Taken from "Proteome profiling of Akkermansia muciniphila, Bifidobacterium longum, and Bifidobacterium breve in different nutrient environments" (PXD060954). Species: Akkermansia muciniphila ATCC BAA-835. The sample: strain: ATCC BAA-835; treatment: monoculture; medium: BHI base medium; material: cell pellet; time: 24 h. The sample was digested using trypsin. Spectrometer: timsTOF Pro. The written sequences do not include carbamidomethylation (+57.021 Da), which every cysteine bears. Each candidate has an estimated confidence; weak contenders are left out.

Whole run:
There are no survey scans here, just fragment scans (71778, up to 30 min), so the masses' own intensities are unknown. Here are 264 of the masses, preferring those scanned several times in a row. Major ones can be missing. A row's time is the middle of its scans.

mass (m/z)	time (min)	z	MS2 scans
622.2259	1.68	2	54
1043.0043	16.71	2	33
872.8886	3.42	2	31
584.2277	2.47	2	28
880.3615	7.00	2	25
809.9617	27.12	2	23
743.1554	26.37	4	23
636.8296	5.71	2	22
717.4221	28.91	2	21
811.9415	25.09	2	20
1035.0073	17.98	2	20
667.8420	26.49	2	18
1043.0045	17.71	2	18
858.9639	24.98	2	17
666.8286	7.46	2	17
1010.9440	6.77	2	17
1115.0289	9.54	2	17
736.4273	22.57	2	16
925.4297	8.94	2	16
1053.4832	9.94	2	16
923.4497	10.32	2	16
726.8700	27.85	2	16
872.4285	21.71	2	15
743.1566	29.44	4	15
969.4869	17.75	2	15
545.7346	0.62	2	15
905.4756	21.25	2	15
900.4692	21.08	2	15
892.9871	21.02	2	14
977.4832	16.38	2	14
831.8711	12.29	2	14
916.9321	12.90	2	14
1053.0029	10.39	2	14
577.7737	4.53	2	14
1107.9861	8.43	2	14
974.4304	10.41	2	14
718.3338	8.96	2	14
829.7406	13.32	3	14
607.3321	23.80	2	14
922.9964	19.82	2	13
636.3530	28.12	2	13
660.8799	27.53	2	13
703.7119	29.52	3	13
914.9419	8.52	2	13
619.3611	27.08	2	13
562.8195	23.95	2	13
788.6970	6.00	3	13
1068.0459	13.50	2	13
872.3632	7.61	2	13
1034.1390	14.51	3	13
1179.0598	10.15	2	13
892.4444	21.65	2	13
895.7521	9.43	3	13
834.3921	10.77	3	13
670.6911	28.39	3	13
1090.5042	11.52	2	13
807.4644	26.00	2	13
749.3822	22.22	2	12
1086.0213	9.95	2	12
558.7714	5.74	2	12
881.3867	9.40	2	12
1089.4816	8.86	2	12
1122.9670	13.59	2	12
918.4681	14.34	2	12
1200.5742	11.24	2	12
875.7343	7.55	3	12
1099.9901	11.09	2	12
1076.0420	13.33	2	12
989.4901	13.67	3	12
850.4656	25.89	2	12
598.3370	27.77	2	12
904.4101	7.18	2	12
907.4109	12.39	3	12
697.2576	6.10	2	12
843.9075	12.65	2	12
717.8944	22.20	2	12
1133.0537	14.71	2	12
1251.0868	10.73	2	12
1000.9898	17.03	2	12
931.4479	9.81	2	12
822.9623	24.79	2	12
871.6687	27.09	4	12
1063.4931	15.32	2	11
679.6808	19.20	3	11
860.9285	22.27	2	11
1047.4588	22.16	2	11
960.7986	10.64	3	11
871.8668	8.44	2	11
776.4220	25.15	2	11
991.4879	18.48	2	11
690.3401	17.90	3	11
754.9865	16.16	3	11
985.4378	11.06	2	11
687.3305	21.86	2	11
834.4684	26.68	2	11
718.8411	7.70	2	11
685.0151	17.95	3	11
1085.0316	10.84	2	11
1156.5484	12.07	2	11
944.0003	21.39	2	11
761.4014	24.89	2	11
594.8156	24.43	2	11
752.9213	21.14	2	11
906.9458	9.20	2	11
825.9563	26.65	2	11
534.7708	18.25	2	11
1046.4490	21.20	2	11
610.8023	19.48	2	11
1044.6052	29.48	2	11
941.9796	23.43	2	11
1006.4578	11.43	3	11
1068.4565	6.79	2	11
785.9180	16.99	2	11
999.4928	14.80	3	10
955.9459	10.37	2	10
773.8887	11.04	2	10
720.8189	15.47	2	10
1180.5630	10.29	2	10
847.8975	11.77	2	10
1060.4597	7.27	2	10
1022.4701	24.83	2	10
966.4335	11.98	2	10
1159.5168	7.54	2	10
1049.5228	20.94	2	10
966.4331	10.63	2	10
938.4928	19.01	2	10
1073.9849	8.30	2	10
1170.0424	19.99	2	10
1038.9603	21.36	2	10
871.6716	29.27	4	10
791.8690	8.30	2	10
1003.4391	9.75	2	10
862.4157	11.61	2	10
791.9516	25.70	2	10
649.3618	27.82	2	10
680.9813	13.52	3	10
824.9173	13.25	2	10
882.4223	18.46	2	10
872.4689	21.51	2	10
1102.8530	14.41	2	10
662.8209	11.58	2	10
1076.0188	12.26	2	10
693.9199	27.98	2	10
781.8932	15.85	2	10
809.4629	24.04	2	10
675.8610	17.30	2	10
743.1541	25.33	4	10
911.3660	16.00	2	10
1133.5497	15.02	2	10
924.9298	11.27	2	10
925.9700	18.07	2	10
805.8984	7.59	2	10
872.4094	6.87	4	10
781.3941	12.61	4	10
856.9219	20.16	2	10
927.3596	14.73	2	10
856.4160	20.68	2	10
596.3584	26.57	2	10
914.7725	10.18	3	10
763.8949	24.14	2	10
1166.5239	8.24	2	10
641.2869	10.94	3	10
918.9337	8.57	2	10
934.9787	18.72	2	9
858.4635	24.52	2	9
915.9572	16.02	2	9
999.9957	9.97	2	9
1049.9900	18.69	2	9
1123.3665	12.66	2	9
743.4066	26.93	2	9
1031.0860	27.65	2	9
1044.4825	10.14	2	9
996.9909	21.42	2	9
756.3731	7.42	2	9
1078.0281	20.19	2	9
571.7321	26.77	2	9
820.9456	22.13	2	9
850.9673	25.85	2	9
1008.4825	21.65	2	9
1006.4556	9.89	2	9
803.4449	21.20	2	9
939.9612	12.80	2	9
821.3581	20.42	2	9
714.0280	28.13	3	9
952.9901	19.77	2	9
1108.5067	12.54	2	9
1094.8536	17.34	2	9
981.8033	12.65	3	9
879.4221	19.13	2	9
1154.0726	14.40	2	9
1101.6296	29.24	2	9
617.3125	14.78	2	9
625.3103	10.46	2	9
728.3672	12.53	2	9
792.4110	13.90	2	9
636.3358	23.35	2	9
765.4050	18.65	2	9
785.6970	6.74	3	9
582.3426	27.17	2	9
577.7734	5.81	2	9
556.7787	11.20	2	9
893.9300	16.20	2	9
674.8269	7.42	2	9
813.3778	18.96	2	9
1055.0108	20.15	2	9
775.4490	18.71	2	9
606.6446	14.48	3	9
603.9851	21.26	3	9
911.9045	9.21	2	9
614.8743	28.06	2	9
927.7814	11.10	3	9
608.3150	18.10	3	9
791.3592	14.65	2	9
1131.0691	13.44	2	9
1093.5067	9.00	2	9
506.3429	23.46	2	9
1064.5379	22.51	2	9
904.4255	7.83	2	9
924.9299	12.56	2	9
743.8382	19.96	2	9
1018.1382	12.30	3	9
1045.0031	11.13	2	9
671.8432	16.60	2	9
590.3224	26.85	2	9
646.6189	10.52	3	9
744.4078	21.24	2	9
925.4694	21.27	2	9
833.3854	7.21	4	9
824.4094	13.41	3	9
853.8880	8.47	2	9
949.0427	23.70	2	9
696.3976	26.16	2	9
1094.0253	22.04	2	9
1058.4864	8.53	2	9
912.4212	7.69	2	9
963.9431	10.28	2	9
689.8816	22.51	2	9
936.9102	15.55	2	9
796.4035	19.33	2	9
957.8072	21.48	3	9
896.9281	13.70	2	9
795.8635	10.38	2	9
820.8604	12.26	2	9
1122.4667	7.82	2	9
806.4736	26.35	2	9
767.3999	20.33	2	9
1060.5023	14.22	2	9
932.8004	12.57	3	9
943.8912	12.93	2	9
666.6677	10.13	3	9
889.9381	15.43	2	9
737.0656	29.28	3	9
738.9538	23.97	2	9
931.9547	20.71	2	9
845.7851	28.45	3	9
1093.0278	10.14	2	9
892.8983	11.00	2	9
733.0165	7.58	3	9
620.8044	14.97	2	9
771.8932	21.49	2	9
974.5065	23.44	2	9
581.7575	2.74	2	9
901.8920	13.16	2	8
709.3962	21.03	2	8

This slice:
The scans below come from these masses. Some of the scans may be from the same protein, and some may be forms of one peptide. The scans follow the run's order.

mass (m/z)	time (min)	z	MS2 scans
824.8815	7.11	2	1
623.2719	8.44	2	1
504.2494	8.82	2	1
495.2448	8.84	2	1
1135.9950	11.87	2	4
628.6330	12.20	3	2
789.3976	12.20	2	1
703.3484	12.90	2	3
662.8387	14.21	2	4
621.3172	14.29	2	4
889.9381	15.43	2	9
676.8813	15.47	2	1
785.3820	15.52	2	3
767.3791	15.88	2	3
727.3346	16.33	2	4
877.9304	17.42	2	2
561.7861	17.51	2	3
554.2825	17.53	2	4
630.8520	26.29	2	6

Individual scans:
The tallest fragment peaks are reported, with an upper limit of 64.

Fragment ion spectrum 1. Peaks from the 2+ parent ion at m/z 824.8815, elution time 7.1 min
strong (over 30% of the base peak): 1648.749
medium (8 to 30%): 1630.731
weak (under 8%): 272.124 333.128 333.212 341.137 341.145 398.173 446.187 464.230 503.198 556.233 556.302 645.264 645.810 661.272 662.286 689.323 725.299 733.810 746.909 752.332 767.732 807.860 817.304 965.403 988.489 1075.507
Fragment ions: parent 1648.749, y13++ 689.323, y9 988.489, b6-H2O 556.233, y10 1075.507, b3 272.124, y12++ 645.810, b7 661.272, b5 446.187, y3 333.212, b4-H2O 341.145
Proposed peptide: EAASSQSPYSGNHSVK
Conf.: 0.90

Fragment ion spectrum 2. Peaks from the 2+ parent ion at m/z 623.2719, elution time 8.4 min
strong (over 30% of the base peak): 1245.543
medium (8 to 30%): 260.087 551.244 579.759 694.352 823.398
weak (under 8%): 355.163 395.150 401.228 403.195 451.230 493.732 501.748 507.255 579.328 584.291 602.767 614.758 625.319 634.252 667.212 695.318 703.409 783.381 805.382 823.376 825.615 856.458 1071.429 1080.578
Fragment ions: parent 1245.543, y5 694.352, y8++ 551.244, y6 823.398, b3 260.087, y9++ 579.759, y4 579.328, y6-H2O 805.382, y3 451.230, b6 667.212, parent-NH3++ 614.758, y6-H2O++ 403.195, y7++ 493.732, b9 1071.429
Proposed peptide: SGDYEDKEFR
Conf.: 0.99

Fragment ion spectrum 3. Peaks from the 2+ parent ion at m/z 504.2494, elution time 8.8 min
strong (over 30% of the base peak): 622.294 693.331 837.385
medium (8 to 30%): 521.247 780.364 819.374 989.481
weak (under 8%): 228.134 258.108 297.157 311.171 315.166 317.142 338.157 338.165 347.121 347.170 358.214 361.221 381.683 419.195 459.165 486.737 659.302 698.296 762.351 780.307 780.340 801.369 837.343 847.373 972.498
Fragment ions: y8 837.385, y5 622.294, y6 693.331, y7 780.364, y8-H2O 819.374, y4 521.247, y3 361.221, y6-H2O++ 338.165, b3 228.134, y8++ 419.195, b4 315.166, y6++ 347.170, y7-H2O 762.351, b4-H2O 297.157, y7-H2O++ 381.683, internal GSAT 317.142
Proposed peptide: GIGSATCSVR
Conf.: 0.85
Alternatives: GLGSATCSVR, probability 0.15
These differ only by I and L, which have the same mass.

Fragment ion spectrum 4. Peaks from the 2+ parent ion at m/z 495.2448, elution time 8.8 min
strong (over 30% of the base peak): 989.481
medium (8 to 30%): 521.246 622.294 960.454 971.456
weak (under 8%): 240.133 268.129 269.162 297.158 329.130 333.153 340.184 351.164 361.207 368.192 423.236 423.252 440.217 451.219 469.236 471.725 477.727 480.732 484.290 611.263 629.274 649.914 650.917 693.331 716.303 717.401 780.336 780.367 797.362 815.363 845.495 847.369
Fragment ions: parent 989.481, y5 622.294, y4 521.246, y6 693.331, b4 297.158, b7 629.274, b8 716.303, a4 269.162, b5 368.192, b6-H2O 451.219, b9 815.363, b9-H2O 797.362, b6 469.236, b7-H2O 611.263, internal IGS[Dehydrated] 240.133
Proposed peptide: GIGS[Dehydrated]ATCSVR
Conf.: 0.40
Alternatives: GLGS[Dehydrated]ATCSVR, probability 0.05
These differ only by I and L, which have the same mass.

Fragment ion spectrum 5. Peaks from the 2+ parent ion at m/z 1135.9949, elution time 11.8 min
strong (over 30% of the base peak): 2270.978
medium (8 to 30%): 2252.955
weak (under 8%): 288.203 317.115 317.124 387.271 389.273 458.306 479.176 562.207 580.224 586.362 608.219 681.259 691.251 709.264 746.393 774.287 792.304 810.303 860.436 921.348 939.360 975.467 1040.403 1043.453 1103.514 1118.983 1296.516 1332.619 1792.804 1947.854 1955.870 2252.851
Fragment ions: parent 2270.978, y3 387.271, b6 709.264, y2 288.203, b7 810.303, y4 458.306, y16 1955.870, b8 939.360, y15 1792.804, b6-H2O 691.251, y7 860.436, y8 975.467, b8-H2O 921.348, y6 746.393, y5 586.362, b5-H2O 562.207, y9 1103.514, b5 580.224, b9 1040.403, b11 1296.516, b4 479.176, b7-H2O 792.304, y11 1332.619
Proposed peptide: DAEYTETETQQDNCQAVIR
Conf.: 0.99

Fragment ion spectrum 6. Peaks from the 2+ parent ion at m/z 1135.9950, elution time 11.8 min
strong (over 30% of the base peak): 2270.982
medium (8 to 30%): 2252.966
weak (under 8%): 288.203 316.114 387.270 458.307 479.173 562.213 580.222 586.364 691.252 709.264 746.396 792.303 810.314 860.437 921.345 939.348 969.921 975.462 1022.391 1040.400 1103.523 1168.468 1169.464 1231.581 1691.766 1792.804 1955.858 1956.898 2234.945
Same precursor as scan 5 and at about the same time. Shared peaks include scan 5's y4, y5, y6, y7, y8, y9, y15 and y16.
Fragment ions: parent 2270.982, y3 387.270, b6 709.264, b5 580.222, b7 810.314, y2 288.203, y8 975.462, y4 458.307, b8 939.348, b6-H2O 691.252, y7 860.437, y6 746.396, y15 1792.804, y9 1103.523, b8-H2O 921.345, b9 1040.400, y16 1955.858, b4 479.173, b7-H2O 792.303, b3 316.114, y5 586.364, b5-H2O 562.213, y10 1231.581, b10 isotope 1169.464, y16-NH3++ 969.921, y14 1691.766, b9-H2O 1022.391, b10 1168.468
Proposed peptide: DAEYTETETQQDNCQAVIR
Conf.: 0.99

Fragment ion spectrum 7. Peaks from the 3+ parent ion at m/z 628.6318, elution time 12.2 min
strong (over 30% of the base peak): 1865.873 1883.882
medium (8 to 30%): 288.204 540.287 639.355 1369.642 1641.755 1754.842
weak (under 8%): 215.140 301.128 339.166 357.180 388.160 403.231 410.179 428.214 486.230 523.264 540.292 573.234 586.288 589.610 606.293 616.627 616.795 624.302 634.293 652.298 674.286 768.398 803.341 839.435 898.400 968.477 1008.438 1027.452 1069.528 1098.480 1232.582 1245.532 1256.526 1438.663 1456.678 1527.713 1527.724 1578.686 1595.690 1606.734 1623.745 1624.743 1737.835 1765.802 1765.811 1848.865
Fragment ions: parent 1883.882, y14 1641.755, y4 540.287, y5 639.355, y11 1369.642, y15 1754.842, y2 288.204, y12 1456.678, y10 1232.582, y7 839.435, y6 768.398, b3-H2O 339.166, y3 403.231, y14-NH3 1624.743, y8 968.477, a2 215.140, y10++ 616.795, internal NASH 410.179, y14-H2O 1623.745, b10-H2O 1098.480, y12-H2O 1438.663, b3 357.180, y13 1527.724, b14-H2O 1578.686, b6 652.298, y4-NH3 523.264, b11 1245.532, internal HY 301.128, b9-H2O 1027.452, b8-H2O 898.400, y15-NH3 1737.835, b6-H2O 634.293, internal SHY 388.160, b4 428.214, y9 1069.528
Proposed peptide: ELNASHYTEAEVHDLR
Conf.: 0.99

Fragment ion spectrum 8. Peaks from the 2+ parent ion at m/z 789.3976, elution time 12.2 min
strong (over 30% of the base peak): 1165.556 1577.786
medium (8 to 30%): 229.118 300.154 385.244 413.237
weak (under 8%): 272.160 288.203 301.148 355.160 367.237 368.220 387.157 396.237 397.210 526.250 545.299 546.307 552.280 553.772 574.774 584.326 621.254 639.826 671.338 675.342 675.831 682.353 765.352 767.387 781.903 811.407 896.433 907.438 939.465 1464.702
Fragment ions: parent 1577.786, y10 1165.556, b3 300.154, a4 385.244, b4 413.237, b2 229.118, y8 939.465, y11++ 639.826, y12++ 675.342, y13 1464.702, y5 682.353, y10-NH3++ 574.774, b9 896.433, y6 811.407, a3 272.160, internal PEGA 355.160, y9-NH3++ 526.250, internal DAIP 397.210, y2 288.203, y4 545.299, b8 767.387
Proposed peptide: IDAIPEGAEHEQIR
Conf.: 0.99

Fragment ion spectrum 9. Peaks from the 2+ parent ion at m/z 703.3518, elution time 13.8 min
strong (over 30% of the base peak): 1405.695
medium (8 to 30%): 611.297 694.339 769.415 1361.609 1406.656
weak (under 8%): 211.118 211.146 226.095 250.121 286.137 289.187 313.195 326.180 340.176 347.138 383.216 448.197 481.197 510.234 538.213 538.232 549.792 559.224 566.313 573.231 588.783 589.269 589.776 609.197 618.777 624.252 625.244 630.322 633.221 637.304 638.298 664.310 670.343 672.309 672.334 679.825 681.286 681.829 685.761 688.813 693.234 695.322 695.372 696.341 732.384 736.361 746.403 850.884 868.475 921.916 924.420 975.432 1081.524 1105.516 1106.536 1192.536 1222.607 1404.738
Fragment ions: parent 1405.695, parent-H2O++ 694.339, y7 769.415, y3 383.216, b7 736.361, y8 868.475, y6 670.343, b6 637.304, b3 286.137, b5 538.232, b9 924.420
Proposed peptide: GDLDHVVGMVHAR
Conf.: 0.90

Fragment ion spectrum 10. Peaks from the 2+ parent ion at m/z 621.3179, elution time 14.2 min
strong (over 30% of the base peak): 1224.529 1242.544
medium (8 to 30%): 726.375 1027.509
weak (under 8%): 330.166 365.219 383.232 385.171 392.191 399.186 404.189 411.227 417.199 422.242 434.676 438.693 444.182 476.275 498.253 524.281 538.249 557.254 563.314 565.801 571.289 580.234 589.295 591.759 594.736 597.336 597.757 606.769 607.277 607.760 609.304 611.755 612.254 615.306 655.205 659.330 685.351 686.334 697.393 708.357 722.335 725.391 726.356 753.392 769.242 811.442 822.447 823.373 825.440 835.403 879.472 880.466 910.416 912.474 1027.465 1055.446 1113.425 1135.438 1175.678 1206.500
Fragment ions: y6 726.375, y9 1027.509, y8 912.474, b5-H2O 498.253, b4-H2O 399.186, y5 563.314, y7 825.440, b3 330.166, b4 417.199, y6-H2O 708.357, y4 476.275
Proposed peptide: TIDSVYSTSLR
Conf.: 0.99

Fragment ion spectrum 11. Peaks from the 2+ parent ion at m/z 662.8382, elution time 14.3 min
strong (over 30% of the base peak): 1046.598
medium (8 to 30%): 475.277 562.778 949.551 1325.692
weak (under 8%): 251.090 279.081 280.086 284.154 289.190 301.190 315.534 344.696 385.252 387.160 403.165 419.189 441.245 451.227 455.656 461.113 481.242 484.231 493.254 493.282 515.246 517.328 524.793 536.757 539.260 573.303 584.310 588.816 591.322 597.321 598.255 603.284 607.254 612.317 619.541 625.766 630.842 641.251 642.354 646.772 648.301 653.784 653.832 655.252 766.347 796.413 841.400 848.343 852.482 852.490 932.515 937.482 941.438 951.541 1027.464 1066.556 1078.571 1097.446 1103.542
Fragment ions: none made
Proposed peptide: no confident match

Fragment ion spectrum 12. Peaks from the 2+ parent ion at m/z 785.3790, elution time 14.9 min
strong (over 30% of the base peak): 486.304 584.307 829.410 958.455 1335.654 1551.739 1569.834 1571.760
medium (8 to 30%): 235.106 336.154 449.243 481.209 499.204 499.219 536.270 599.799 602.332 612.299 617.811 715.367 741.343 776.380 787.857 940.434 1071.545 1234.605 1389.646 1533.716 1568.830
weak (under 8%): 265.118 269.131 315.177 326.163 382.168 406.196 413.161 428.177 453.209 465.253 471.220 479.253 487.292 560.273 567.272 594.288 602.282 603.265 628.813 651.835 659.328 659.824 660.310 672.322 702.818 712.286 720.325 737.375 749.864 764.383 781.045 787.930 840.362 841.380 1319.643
Fragment ions: y8 958.455, y11 1335.654, y4 486.304, y7 829.410, y5-NH3 584.307, y6 715.367, b3 336.154, y9 1071.545, b4-H2O 481.209, b6 741.343, b5 612.299, b4 499.219, y8-H2O 940.434, parent-H2O++ 776.380, y9++ 536.270, y10 1234.605, b2 235.106, y10++ 617.811, internal NDPT 428.177, y12++ 749.864, b5-H2O 594.288, y11-NH3++ 659.824, y11-H2O++ 659.328, y8-NH3++ 471.220, internal YLE 406.196, internal YT 265.118
Proposed peptide: AYTYLENNDPTLR
Conf.: 0.99

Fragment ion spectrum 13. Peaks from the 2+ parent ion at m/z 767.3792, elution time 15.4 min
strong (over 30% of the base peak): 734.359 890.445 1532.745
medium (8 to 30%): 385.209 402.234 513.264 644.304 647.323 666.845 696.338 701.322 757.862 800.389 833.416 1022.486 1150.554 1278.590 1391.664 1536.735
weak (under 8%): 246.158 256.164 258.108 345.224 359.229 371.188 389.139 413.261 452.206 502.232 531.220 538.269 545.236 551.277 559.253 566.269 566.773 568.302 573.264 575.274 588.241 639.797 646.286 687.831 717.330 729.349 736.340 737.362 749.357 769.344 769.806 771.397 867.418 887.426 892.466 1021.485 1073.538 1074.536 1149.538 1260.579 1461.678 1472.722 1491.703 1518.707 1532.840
Fragment ions: y9 890.445, y7 734.359, b6 644.304, b5 513.264, y6 647.323, b8 800.389, y13 1391.664, y8 833.416, b4 385.209, y13++ 696.338, y12 1278.590, b7 701.322, y11++ 575.274, y11 1149.538, internal EQ 258.108, b3 256.164, y10 1021.485, y12-H2O 1260.579, internal LEQ 371.188, y3 345.224, y12++ 639.797, y13-NH3++ 687.831, y2 246.158, y10-H2O++ 502.232, y11-NH3++ 566.773, b9 887.426, y11-H2O++ 566.269, y7-NH3 717.330
Proposed peptide: AALEQMGVSGNMVAR
Conf.: 0.99

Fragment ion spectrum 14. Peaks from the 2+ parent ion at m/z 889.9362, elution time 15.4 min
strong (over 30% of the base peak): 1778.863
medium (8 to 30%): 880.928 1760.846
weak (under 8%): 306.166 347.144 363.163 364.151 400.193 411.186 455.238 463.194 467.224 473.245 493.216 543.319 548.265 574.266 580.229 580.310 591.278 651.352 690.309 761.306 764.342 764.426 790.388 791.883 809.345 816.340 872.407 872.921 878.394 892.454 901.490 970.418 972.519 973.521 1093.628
Fragment ions: parent 1778.863, parent-H2O++ 880.928, y13++ 790.388, b5 591.278, y7 901.490, b3 363.163, y5 651.352, y6 764.426, y3 467.224, y8 isotope 973.521, y4 580.310, b8 878.394, y8 972.519
Proposed peptide: QAYEVSEAHLALYER
Conf.: 0.99

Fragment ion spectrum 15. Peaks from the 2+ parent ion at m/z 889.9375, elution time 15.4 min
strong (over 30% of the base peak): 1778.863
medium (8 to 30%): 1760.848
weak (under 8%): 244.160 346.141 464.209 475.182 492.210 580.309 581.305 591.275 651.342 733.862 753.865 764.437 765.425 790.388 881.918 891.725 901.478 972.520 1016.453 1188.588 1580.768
The same precursor as scan 14 and at about the same time. Shared peaks include that scan's b5, y4, y5, y6, y7, y8 and y13++.
Fragment ions: parent 1778.863, y5 651.342, b4 492.210, y10 1188.588, b4-NH3 475.182, b5 591.275, y8 972.520, y4 580.309, y7 901.478, y6 764.437, b3-NH3 346.141, y13++ 790.388, a4 464.209
Proposed peptide: QAYEVSEAHLALYER
Conf.: 0.99

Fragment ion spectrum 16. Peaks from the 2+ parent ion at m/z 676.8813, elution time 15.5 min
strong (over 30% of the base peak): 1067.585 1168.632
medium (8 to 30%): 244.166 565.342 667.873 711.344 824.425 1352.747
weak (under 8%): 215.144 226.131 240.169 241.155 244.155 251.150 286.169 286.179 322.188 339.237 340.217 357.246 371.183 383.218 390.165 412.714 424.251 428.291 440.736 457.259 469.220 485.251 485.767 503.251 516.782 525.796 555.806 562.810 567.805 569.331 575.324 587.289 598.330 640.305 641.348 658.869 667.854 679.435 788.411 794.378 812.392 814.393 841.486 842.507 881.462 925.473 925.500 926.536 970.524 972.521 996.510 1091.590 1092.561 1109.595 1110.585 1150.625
Fragment ions: y9 1067.585, y10 1168.632, parent 1352.747, internal PEYIHA 711.344, y5 565.342, y2 244.166, parent-H2O++ 667.873, y7 841.486, b8 925.473, internal PEYIH 640.305, b10-H2O 1091.590, y10-H2O 1150.625, y8 970.524, b3 286.179, internal PEYI 503.251, y3 357.246, y8++ 485.767, y4 428.291, internal IH 251.150, b9 996.510, b7 788.411, b10 1109.595, internal IHA 322.188, y3-NH3 340.217, internal YIHA 485.251, internal PEY 390.165, y3-H2O 339.237
Proposed peptide: ALTPEYIHAIPK
Conf.: 0.99

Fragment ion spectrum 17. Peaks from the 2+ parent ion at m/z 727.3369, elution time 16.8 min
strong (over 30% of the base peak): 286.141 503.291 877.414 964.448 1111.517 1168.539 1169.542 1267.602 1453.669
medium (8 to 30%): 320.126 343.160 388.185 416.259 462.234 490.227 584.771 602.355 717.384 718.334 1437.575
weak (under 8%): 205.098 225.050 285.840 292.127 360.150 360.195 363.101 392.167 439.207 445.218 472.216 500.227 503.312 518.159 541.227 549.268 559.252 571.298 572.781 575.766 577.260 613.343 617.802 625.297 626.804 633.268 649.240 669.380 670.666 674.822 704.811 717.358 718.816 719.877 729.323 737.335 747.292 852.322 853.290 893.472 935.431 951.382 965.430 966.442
Fragment ions: y9 964.448, y12 1267.602, parent 1453.669, y5 503.291, y11 1168.539, y8 877.414, y10 1111.517, b3 286.141, y7 717.384, b4 343.160, y6 602.355, b5 490.227, y11++ 584.771, parent-H2O++ 718.334, y4 416.259, a5 462.234, b6 577.260, b9 951.382, a6 549.268, b6-H2O 559.252, internal GFS 292.127, y11-H2O++ 575.766, b8 852.322, y12-H2O++ 625.297, y8++ 439.207, internal GF 205.098, b5-H2O 472.216
Proposed peptide: DAVGFSCDVSGLAR
Conf.: 0.99

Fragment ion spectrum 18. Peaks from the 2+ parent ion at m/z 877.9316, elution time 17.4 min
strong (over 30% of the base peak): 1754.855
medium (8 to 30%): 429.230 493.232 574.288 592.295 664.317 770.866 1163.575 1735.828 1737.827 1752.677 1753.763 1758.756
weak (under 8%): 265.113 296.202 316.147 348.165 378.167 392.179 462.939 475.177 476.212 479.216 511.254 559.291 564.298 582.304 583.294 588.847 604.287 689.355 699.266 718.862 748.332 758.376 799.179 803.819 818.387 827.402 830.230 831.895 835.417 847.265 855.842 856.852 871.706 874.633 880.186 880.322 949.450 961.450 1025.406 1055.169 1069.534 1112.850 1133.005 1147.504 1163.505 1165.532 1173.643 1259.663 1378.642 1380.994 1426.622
Fragment ions: parent 1754.855, b5-H2O 574.288, b5 592.295, b4 429.230, y11 1163.575, y14++ 770.866, b7 818.387, b3-H2O 296.202, b6 689.355, a5 564.298
Proposed peptide: LTVDYPEGSSPSFTVR
Conf.: 0.90

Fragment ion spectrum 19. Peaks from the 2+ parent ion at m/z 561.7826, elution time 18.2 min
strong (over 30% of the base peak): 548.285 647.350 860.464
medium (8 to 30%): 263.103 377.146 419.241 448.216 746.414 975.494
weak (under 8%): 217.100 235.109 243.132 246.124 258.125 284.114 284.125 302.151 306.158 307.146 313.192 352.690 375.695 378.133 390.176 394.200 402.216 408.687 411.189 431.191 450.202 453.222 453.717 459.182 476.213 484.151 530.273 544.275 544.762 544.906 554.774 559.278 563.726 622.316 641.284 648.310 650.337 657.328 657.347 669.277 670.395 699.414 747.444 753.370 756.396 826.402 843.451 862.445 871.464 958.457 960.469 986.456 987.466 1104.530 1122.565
Fragment ions: y5 647.350, y4 548.285, y7 860.464, b3 377.146, y6 746.414, a4 448.216, y3 419.241, b2 263.103, y8 975.494, parent 1122.565, b4 476.213, y4-H2O 530.273, b4-NH3 459.182, y8-NH3 958.457, a2 235.109, y2 306.158, y7-NH3 843.451, y3-NH3 402.216, internal EI 243.132
Proposed peptide: FDNVVEIMR
Conf.: 0.99

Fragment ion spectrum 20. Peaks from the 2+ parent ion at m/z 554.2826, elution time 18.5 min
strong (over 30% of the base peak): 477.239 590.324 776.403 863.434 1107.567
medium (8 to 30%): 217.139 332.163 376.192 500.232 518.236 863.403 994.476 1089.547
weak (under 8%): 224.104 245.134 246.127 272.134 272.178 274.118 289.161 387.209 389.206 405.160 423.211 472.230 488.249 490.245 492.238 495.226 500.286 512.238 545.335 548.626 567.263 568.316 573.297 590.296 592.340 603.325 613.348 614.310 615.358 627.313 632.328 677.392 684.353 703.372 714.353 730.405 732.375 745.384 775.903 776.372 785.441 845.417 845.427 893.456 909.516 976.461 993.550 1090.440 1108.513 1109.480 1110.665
Fragment ions: y8 863.434, y6 590.324, y5 477.239, y7 776.403, b3 332.163, y9 994.476, y4 376.192, a2 217.139, b4 518.236, b4-H2O 500.232, internal SW 274.118, y8-H2O 845.427, b2 245.134, y8-H2O++ 423.211, a4 490.245, internal MSW 405.160, y9-H2O 976.461, internal SWLT 488.249, b6 732.375, y3-NH3 272.134, y6-NH3 573.297, y3 289.161
Proposed peptide: LMSWLTSGGR
Conf.: 0.99

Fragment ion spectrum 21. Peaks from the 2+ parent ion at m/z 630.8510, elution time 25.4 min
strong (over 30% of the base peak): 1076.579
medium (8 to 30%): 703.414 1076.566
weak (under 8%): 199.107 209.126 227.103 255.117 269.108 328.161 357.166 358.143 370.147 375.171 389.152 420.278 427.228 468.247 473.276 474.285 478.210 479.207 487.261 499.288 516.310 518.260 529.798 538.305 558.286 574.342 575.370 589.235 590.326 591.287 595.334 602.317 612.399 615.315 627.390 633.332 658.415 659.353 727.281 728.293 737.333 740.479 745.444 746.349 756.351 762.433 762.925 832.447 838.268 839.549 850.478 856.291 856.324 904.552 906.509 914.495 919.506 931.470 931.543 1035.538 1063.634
Fragment ions: y9 1076.579, y6 703.414, y5 590.326, y7 850.478, internal PE 227.103, y10++ 595.334, internal PE-CO 199.107, y9-H2O++ 529.798, internal EFLQ 518.260, internal PEFLQM 746.349, b5 558.286
Proposed peptide: ALPEFLQMIAK
Conf.: 0.90

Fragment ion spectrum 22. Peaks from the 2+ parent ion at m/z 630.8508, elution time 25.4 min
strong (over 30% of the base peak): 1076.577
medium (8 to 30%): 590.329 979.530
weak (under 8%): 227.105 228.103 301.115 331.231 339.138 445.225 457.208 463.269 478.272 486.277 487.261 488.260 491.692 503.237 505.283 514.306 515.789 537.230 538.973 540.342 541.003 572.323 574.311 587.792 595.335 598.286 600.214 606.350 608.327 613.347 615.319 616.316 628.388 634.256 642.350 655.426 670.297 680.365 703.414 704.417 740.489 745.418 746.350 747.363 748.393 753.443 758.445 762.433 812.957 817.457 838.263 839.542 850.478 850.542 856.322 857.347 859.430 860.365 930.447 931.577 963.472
Same precursor as scan 21 and at about the same time. Recurring here: scan 21's y5, y6, y7, y9 and y10++.
Fragment ions: y9 1076.577, y5 590.329, y8 979.530, y10++ 595.335, y7 850.478, internal PEFLQM 746.350, y6 703.414, y3 331.231
Proposed peptide: ALPEFLQMIAK
Conf.: 0.99

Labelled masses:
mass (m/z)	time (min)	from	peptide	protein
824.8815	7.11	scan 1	EAASSQSPYSGNHSVK	Peptidase M60 domain-containing protein (B2UQK5)
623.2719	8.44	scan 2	SGDYEDKEFR	Peptidase M60 domain-containing protein (B2UQK5)
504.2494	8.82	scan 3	GIGSATCSVR	Lipoprotein (B2UMY9)
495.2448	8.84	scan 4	GIGS[Dehydrated]ATCSVR (only a guess)	Lipoprotein (B2UMY9), if the peptide is right
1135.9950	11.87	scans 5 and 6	DAEYTETETQQDNCQAVIR	Lipoprotein (B2UMY9)
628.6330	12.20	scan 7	ELNASHYTEAEVHDLR	AI-2E family transporter (B2ULS1)
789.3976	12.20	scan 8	IDAIPEGAEHEQIR	HlyC/CorC family transporter (B2UNA7)
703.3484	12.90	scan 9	GDLDHVVGMVHAR	HlyC/CorC family transporter (B2UNA7)
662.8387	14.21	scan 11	unknown	-
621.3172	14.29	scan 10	TIDSVYSTSLR	AI-2E family transporter (B2ULS1)
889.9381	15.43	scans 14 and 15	QAYEVSEAHLALYER	Peptidase M60 domain-containing protein (B2UQK5)
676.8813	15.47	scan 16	ALTPEYIHAIPK	HlyC/CorC family transporter (B2UNA7)
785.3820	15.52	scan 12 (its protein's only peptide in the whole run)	AYTYLENNDPTLR	Recombination protein O RecO (B2UMV3) (rests on one peptide)
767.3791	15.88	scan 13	AALEQMGVSGNMVAR	HlyC/CorC family transporter (B2UNA7)
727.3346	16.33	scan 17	DAVGFSCDVSGLAR	HlyC/CorC family transporter (B2UNA7)
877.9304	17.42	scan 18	LTVDYPEGSSPSFTVR	Peptidase M60 domain-containing protein (B2UQK5)
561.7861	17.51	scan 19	FDNVVEIMR	HlyC/CorC family transporter (B2UNA7)
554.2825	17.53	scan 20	LMSWLTSGGR	AI-2E family transporter (B2ULS1)
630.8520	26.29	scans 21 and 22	ALPEFLQMIAK	Peptidase M60 domain-containing protein (B2UQK5)

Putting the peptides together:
- Scans 1, 2, 14, 15, 18, 21 and 22: 5 peptides of Peptidase M60 domain-containing protein (Amuc_0908, B2UQK5). These scans cover residues 44-59, 142-157, 196-206, 210-219 and 564-578 of its 747 residues.
- Scans 3, 5 and 6: 2 peptides of Lipoprotein (Amuc_0356, B2UMY9). These scans cover residues 122-150 of its 160 residues. Scan 4 may belong here too.
- Scans 7, 10 and 20: 3 peptides of AI-2E family transporter (Amuc_0120, B2ULS1). These scans cover residues 147-173 and 197-206 of its 436 residues.
- Scans 8, 9, 13, 16, 17 and 19: 6 peptides of HlyC/CorC family transporter (Amuc_0380, B2UNA7). These scans cover residues 30-44, 228-241, 257-269, 280-291, 298-306 and 352-365 of its 441 residues.